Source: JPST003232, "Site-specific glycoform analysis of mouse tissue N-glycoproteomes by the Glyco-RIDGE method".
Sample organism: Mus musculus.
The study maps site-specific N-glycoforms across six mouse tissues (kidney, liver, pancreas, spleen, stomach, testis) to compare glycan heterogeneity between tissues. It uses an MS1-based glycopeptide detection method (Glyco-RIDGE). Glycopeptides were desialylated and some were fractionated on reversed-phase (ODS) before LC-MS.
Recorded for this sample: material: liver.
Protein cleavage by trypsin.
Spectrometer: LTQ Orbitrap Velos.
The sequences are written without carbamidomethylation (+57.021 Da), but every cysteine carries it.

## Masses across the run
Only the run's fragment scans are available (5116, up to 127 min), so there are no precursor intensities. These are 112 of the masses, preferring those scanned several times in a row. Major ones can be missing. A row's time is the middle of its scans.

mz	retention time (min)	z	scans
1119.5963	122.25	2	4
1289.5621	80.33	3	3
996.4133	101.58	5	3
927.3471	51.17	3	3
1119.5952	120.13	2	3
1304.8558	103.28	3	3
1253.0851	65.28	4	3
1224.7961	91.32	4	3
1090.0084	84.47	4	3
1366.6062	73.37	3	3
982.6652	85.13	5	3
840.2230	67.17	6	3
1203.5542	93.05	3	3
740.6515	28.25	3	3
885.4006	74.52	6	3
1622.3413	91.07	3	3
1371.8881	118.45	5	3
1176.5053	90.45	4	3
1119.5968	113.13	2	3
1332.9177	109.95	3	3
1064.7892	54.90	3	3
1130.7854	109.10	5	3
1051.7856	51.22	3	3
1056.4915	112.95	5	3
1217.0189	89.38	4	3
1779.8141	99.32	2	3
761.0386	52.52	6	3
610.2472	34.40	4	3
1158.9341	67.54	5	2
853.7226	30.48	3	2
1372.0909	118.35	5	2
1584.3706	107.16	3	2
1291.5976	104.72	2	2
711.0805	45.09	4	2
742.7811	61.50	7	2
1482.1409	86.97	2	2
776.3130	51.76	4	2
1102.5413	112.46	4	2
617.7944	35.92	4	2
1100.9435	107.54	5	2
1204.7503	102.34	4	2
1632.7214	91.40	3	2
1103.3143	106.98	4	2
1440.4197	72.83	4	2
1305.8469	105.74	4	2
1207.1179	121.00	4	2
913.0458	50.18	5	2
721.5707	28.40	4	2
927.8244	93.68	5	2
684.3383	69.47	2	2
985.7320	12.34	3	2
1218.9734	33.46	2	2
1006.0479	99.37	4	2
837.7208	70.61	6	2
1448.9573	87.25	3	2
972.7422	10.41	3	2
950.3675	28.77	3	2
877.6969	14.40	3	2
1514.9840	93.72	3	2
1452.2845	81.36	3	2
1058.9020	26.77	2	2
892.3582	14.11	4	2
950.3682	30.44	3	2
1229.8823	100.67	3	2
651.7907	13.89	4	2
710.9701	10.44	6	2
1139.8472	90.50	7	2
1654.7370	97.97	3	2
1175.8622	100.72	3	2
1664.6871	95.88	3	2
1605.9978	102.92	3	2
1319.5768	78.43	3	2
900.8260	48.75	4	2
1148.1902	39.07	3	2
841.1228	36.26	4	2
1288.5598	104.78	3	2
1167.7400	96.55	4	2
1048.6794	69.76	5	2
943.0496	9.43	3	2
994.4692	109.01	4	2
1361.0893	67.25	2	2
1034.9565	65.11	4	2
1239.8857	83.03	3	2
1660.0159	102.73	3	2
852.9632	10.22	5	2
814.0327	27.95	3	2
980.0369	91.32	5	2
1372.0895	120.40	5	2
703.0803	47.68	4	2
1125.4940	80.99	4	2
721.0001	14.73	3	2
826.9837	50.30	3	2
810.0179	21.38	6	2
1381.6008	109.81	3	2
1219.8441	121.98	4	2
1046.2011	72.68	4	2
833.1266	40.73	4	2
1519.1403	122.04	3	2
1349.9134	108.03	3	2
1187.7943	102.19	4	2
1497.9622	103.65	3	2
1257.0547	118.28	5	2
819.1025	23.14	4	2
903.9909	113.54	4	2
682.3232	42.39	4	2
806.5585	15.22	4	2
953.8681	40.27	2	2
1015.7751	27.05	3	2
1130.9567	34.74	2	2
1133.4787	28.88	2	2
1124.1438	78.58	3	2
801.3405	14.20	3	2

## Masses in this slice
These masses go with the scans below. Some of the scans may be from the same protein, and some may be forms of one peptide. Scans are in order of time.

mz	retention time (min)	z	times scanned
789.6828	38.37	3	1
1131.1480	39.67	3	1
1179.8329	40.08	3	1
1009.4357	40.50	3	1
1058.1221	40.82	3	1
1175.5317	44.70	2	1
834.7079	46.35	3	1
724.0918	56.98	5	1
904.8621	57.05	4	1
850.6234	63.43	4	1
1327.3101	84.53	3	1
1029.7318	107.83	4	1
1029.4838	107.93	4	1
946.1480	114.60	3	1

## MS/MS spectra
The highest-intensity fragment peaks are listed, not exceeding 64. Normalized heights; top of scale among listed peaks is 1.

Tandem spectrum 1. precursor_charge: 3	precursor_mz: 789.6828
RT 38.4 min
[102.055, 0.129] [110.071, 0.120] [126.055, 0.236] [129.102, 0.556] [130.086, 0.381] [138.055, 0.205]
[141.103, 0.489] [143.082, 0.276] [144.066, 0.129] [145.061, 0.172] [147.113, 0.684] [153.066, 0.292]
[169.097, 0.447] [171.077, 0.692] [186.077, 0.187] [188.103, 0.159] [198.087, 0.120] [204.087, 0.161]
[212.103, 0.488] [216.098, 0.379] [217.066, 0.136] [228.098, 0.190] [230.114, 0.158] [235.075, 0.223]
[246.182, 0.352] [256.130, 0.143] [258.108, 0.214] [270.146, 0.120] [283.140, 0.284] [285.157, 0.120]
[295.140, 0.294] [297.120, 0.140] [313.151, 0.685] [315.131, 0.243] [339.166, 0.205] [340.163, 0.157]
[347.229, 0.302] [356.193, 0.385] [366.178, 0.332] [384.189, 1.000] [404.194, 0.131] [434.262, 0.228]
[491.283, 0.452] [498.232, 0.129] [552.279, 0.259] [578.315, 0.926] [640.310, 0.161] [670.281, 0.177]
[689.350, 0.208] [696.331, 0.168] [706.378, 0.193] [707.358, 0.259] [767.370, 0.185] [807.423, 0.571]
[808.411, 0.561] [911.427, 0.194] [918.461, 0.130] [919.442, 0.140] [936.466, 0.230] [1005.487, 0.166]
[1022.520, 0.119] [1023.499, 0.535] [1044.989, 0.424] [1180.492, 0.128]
Call: APNTPASGANGDGSM[Oxidation]SQTQ[Deamidated]SGSTVK
Estimated probability: 65%
Runners-up: APNTPASGANGDGSM[Oxidation]SQ[Deamidated]TQSGSTVK 30%
From: Protease 1 (P15636, Achromobacter lyticus), a common contaminant
Interpreted peaks for the first candidate: {"147.113": "y1 +K", "246.182": "y2 +V", "347.229": "y3 +T", "434.262": "y4 +S", "491.283": "y5 +G", "578.315": "y6 +S", "707.358": "y7 +Q[Deamidated]", "808.411": "y8 +T", "936.466": "y9 +Q", "1023.499": "y10 +S", "169.097": "b2 +AP", "283.140": "b3 +N", "384.189": "b4 +T", "552.279": "b6 +PA", "696.331": "b8 +SG", "767.370": "b9 +A", "129.102": "y1-H2O", "130.086": "y1-NH3", "689.350": "y7-H2O", "918.461": "y9-H2O", "919.442": "y9-NH3", "1005.487": "y10-H2O", "366.178": "b4-H2O", "1180.492": "b14-NH3", "141.103": "a2", "356.193": "a4", "145.061": "internal SG", "188.103": "internal NT-CO", "198.087": "internal NT-H2O", "212.103": "internal PN", "216.098": "internal NT", "217.066": "internal SM[Oxidation]-H2O", "230.114": "internal QT", "235.075": "internal SM[Oxidation]", "256.130": "internal PAS", "270.146": "internal TPA", "295.140": "internal PNT-H2O", "313.151": "internal PNT", "498.232": "internal PASGAN"}

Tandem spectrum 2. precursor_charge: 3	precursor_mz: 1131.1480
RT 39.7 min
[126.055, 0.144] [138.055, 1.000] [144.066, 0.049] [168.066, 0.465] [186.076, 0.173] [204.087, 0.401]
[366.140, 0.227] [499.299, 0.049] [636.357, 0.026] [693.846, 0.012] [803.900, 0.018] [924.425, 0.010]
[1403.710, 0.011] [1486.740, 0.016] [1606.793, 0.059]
Call: none found

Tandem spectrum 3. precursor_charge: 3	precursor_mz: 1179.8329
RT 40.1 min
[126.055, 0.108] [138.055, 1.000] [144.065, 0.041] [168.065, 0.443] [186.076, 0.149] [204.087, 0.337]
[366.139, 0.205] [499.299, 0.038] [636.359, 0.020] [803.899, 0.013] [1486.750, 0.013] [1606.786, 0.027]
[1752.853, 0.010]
Call: unassigned

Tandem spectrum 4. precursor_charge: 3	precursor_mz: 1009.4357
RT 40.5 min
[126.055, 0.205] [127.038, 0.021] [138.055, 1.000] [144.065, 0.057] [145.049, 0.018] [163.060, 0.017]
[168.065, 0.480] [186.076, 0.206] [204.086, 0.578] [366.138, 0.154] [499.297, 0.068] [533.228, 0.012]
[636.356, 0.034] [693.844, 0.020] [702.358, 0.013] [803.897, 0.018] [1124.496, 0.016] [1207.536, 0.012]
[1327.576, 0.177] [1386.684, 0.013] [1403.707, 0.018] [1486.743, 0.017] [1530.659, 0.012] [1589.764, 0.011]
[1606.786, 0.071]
Call: no reliable match

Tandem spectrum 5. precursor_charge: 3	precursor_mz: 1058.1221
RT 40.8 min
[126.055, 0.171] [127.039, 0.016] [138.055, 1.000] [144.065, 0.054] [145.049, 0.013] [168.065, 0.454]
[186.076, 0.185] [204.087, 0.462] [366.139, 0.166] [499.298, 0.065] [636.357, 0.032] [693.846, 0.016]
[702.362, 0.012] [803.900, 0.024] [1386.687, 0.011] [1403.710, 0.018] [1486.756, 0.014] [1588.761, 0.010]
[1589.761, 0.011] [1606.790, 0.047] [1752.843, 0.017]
Call: unassigned

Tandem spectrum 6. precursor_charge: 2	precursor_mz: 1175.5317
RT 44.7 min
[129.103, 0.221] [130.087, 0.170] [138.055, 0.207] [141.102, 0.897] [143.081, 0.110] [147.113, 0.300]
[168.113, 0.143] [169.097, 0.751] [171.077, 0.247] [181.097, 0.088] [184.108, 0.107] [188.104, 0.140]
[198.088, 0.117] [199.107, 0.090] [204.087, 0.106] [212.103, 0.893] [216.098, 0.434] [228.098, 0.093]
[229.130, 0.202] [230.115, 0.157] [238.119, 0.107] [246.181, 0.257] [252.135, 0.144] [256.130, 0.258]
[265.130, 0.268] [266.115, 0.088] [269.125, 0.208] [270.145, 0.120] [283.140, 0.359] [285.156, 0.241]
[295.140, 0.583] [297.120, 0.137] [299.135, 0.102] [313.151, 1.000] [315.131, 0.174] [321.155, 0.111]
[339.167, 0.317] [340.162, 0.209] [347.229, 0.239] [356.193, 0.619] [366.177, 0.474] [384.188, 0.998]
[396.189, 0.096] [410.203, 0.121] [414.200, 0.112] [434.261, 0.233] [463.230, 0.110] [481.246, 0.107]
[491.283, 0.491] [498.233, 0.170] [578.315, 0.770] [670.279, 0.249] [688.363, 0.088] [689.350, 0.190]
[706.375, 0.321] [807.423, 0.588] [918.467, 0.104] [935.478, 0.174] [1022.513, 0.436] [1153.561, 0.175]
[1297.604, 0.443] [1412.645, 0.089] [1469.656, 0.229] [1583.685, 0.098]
Call: APNTPASGANGDGSMSQTQSGSTVK
Estimated probability: 99%
From: Protease 1 (P15636, Achromobacter lyticus), a common contaminant
Interpreted peaks: {"147.113": "y1 +K", "246.181": "y2 +V", "347.229": "y3 +T", "434.261": "y4 +S", "491.283": "y5 +G", "578.315": "y6 +S", "706.375": "y7 +Q", "807.423": "y8 +T", "935.478": "y9 +Q", "1022.513": "y10 +S", "1153.561": "y11 +M", "1297.604": "y13 +GS", "1412.645": "y14 +D", "1469.656": "y15 +G", "1583.685": "y16 +N", "169.097": "b2 +AP", "283.140": "b3 +N", "384.188": "b4 +T", "481.246": "b5 +P", "129.103": "y1-H2O", "130.087": "y1-NH3", "688.363": "y7-H2O", "689.350": "y7-NH3", "265.130": "b3-H2O", "266.115": "b3-NH3", "366.177": "b4-H2O", "463.230": "b5-H2O", "141.102": "a2", "356.193": "a4", "181.097": "internal TP-H2O", "184.108": "internal PN-CO", "188.104": "internal NT-CO", "198.088": "internal NT-H2O", "199.107": "internal TP", "212.103": "internal PN", "216.098": "internal NT", "230.115": "internal QT", "238.119": "internal PAS-H2O", "252.135": "internal TPA-H2O", "256.130": "internal PAS", "270.145": "internal TPA", "295.140": "internal PNT-H2O", "313.151": "internal PNT", "410.203": "internal PNTP", "498.233": "internal PASGAN"}

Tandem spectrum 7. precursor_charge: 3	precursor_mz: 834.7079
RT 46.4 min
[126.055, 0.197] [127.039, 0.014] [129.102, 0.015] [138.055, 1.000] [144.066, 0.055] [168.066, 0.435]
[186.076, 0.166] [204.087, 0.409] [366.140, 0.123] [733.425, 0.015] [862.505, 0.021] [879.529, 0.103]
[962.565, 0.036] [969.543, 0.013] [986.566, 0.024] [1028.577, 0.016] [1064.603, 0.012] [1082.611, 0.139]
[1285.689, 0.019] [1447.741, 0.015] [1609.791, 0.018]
Call: not identified

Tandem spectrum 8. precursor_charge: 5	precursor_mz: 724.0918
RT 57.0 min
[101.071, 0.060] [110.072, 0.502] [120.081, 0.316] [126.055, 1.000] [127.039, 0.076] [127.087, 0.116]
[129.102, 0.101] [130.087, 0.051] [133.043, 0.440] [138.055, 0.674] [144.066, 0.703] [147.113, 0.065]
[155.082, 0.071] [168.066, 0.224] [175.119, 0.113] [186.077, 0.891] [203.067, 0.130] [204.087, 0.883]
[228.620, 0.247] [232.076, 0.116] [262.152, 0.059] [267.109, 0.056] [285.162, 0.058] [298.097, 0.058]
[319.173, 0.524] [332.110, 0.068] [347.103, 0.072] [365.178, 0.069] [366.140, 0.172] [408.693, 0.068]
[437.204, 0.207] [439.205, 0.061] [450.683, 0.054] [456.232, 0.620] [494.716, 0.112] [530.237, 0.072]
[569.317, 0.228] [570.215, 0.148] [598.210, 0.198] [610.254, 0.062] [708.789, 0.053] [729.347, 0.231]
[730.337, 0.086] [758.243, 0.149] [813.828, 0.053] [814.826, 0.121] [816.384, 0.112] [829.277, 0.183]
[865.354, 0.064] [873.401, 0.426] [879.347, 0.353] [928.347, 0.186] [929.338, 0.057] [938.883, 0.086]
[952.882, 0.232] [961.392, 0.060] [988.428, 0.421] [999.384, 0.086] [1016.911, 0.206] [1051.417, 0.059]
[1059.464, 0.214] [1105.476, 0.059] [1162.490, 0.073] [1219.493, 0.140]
Call: unassigned

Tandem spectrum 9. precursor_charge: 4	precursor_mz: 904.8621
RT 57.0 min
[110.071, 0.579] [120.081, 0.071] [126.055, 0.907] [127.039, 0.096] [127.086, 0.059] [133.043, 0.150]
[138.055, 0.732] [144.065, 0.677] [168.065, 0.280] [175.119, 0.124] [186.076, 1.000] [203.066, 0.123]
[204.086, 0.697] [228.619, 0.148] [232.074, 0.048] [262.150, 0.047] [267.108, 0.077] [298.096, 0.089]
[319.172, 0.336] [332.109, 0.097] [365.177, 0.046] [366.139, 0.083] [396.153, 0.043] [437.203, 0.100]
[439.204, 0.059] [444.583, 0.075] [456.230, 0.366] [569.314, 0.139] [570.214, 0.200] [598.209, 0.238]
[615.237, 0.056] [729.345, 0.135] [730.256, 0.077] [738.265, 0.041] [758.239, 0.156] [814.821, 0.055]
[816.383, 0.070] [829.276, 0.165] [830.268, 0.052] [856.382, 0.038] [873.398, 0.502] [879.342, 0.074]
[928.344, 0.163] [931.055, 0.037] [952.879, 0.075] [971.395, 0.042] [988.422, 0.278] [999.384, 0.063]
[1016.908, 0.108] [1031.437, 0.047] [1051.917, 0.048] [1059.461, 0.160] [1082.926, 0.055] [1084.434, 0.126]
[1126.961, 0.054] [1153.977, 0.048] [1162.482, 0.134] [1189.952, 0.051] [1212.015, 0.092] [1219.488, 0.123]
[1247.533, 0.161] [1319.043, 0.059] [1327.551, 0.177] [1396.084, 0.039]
Call: SDEEHCAVATCRPDEFQCADGSCIHGSR and O-linked sugar of composition HexNAc1Hex1 (+365.132 Da), position not fixed by the fragments
Estimated probability: 90%
From: Low-density lipoprotein receptor (Ldlr, P35951)
Interpreted peaks: {"175.119": "y1 +R", "262.150": "y2 +S", "319.172": "y3 +G", "456.230": "y4 +H", "228.619": "y4^2", "569.314": "y5 +I", "729.345": "y6 +C", "365.177": "y6^2", "816.383": "y7 +S", "873.398": "y8 +G", "437.203": "y8^2", "988.422": "y9 +D", "1059.461": "y10 +A", "1219.488": "y11 +C", "1126.961": "y19^2", "1162.482": "y20^2 +A", "1212.015": "y21^2 +V", "1247.533": "y22^2 +A", "1327.551": "y23^2 +C", "1396.084": "y24^2 +H", "931.055": "y24^3", "203.066": "b2 +SD", "332.109": "b3 +E", "598.209": "b5 +EH", "758.239": "b6 +C", "829.276": "b7 +A", "928.344": "b8 +V", "999.384": "b9 +A", "814.821": "b14^2", "879.342": "b15^2 +E", "952.879": "b16^2 +F", "1016.908": "b17^2 +Q", "1189.952": "b20^2 +CAD", "439.204": "y4-NH3", "971.395": "y9-NH3", "1153.977": "y20-NH3^2", "1319.043": "y23-NH3^2", "570.214": "a5", "138.055": "HexNAc fragment", "144.065": "HexNAc fragment", "168.065": "HexNAc-2H2O", "186.076": "HexNAc-H2O", "204.086": "HexNAc", "366.139": "HexHexNAc", "1084.434": "Y0^3", "232.074": "internal CA", "267.108": "internal EH", "298.096": "internal HC", "396.153": "internal EEH", "110.071": "imm(H)", "120.081": "imm(F)", "133.043": "imm(C(cam))"}

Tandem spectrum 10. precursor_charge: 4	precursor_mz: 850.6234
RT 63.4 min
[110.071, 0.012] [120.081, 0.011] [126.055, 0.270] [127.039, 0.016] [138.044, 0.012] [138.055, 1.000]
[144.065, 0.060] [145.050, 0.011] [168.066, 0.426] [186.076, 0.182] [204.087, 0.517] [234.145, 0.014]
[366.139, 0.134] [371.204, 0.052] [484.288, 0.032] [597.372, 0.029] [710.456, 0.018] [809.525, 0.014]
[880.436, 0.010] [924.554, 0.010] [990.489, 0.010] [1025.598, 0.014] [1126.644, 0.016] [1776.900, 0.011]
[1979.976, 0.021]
Call: FTCN[Glycan:HexNAc4Hex5]QTTDVIIIHSK
Estimated probability: 90%
From: Aminopeptidase N (Anpep, P97449)
Interpreted peaks: {"234.145": "y2 +SK", "371.204": "y3 +H", "484.288": "y4 +I", "597.372": "y5 +I", "710.456": "y6 +I", "809.525": "y7 +V", "924.554": "y8 +D", "1025.598": "y9 +T", "1126.644": "y10 +T", "138.055": "HexNAc fragment", "144.065": "HexNAc fragment", "168.066": "HexNAc-2H2O", "186.076": "HexNAc-H2O", "204.087": "HexNAc", "366.139": "HexHexNAc", "990.489": "Y1^2", "1776.900": "Y0", "1979.976": "Y1", "110.071": "imm(H)", "120.081": "imm(F)"}

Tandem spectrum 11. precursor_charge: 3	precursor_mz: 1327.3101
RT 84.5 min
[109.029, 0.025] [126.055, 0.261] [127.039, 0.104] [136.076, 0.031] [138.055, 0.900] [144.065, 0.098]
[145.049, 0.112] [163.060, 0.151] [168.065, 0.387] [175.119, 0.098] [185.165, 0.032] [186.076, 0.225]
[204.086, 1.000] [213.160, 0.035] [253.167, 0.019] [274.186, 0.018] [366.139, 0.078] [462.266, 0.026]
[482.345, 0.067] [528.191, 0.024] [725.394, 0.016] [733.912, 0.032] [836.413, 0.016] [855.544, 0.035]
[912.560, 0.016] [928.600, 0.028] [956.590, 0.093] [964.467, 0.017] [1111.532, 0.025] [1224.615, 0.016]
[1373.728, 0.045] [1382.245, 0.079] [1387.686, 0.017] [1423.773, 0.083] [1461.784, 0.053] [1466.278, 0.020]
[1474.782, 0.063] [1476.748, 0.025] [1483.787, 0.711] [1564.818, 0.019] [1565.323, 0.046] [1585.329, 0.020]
Call: VILRPYLTPNNQGLYIFQGN[Glycan:HexNAc2Hex5]STVR
Estimated probability: 90%
From: Aminopeptidase N (Anpep, P97449)
Interpreted peaks: {"175.119": "y1 +R", "274.186": "y2 +V", "462.266": "y4 +ST", "213.160": "b2 +VI", "482.345": "b4 +LR", "855.544": "b7 +PYL", "956.590": "b8 +T", "733.912": "b13^2", "725.394": "b13-NH3^2", "185.165": "a2", "928.600": "a8", "138.055": "HexNAc fragment", "144.065": "HexNAc fragment", "168.065": "HexNAc-2H2O", "186.076": "HexNAc-H2O", "204.086": "HexNAc", "366.139": "HexHexNAc", "528.191": "Hex2HexNAc", "1382.245": "Y0^2", "1483.787": "Y1^2", "1585.329": "Y2^2", "136.076": "imm(Y)"}

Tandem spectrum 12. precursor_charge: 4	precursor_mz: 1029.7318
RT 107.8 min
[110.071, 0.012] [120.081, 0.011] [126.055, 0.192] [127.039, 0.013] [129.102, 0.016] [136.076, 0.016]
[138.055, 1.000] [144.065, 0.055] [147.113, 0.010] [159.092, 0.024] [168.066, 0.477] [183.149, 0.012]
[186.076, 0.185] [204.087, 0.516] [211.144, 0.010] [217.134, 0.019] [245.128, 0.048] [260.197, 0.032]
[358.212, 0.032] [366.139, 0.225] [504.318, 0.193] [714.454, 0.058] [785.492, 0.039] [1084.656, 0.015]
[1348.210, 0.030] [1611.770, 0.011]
Call: no reliable match

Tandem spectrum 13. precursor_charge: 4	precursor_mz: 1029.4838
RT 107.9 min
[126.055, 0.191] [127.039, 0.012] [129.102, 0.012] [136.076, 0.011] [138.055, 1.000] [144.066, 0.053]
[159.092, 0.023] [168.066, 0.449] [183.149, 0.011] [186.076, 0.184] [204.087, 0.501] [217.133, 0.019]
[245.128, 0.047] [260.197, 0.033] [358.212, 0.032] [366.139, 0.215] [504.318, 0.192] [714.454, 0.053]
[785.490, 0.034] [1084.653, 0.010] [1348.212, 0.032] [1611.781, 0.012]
Call: not identified

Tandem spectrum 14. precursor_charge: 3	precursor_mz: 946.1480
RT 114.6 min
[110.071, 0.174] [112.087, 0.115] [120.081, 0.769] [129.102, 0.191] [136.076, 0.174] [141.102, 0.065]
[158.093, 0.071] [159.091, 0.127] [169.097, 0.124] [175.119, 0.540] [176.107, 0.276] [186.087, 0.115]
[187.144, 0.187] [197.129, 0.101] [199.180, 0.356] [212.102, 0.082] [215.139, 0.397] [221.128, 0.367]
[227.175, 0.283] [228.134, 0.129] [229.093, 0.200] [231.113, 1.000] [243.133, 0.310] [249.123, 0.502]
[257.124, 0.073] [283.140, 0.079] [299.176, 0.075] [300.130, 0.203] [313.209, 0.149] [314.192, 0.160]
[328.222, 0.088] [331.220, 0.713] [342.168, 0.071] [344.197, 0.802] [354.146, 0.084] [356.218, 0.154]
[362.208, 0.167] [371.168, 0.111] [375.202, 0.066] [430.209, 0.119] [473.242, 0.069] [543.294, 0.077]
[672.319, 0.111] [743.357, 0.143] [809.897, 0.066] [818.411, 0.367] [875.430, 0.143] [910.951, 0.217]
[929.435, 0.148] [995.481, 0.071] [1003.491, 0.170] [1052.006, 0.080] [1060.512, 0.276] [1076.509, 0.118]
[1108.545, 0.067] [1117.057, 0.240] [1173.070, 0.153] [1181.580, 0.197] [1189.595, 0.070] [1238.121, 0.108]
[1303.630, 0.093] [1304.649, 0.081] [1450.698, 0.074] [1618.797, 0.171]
Call: FTLLELNNAANPAFNLFWAGWDRR
Estimated probability: 90%
From: Protease 1 (P15636, Achromobacter lyticus), a common contaminant
Interpreted peaks: {"175.119": "y1 +R", "331.220": "y2 +R", "818.411": "y13^2", "875.430": "y14^2 +N", "910.951": "y15^2 +A", "1003.491": "y17^2 +NA", "1060.512": "y18^2 +N", "1117.057": "y19^2 +L", "1181.580": "y20^2 +E", "1238.121": "y21^2 +L", "249.123": "b2 +FT", "362.208": "b3 +L", "158.093": "y1-NH3", "313.209": "y2-H2O", "314.192": "y2-NH3", "672.319": "y5-NH3", "743.357": "y6-NH3", "929.435": "y7-NH3", "1076.509": "y8-NH3", "1189.595": "y9-NH3", "1303.630": "y10-NH3", "1450.698": "y11-NH3", "1618.797": "y13-NH3", "809.897": "y13-NH3^2", "1052.006": "y18-NH3^2", "1108.545": "y19-NH3^2", "1173.070": "y20-NH3^2", "231.113": "b2-H2O", "344.197": "b3-H2O", "221.128": "a2", "141.102": "internal PA-CO", "169.097": "internal PA", "186.087": "internal NA", "187.144": "internal TL-CO", "197.129": "internal TL-H2O", "199.180": "internal LL-CO", "212.102": "internal NP", "215.139": "internal TL", "227.175": "internal LL", "228.134": "internal LN", "229.093": "internal NN", "243.133": "internal LE", "257.124": "internal NAA", "283.140": "internal ANP", "300.130": "internal NNA", "328.222": "internal TLL", "356.218": "internal LLE", "371.168": "internal NNAA", "375.202": "internal FNL", "430.209": "internal NPAF", "543.294": "internal PAFNL", "112.087": "imm(R-NH3)", "120.081": "imm(F)", "159.091": "imm(W)"}

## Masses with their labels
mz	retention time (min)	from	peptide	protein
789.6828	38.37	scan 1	APNTPASGANGDGSM[Oxidation]SQTQ[Deamidated]SGSTVK (site uncertain)	Protease 1 (P15636) of Achromobacter lyticus, a contaminant
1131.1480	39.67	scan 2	not assigned	-
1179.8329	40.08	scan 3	not assigned	-
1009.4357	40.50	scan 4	not assigned	-
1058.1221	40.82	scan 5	not assigned	-
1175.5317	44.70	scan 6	APNTPASGANGDGSMSQTQSGSTVK	Protease 1 (P15636) of Achromobacter lyticus, a contaminant
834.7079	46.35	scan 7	not assigned	-
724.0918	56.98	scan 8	not assigned	-
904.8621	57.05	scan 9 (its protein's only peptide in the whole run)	SDEEHCAVATCRPDEFQCADGSCIHGSR, carrying O-linked sugar of composition HexNAc1Hex1 (+365.132 Da) at an undetermined site	Ldlr (rests on one peptide)
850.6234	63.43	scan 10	FTCN[Glycan:HexNAc4Hex5]QTTDVIIIHSK	Anpep
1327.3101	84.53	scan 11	VILRPYLTPNNQGLYIFQGN[Glycan:HexNAc2Hex5]STVR	Anpep
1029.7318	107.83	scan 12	not assigned	-
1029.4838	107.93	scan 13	not assigned	-
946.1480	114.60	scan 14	FTLLELNNAANPAFNLFWAGWDRR	Protease 1 (P15636) of Achromobacter lyticus, a contaminant

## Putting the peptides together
- Scans 1, 6 and 14: 2 peptides of Protease 1 (P15636, Achromobacter lyticus), a common contaminant. These scans cover residues 287-311 and 319-342 of its 653 residues.
- Scans 10 and 11: 2 peptides of Aminopeptidase N (Anpep, P97449). These scans cover residues 87-125 of its 966 residues.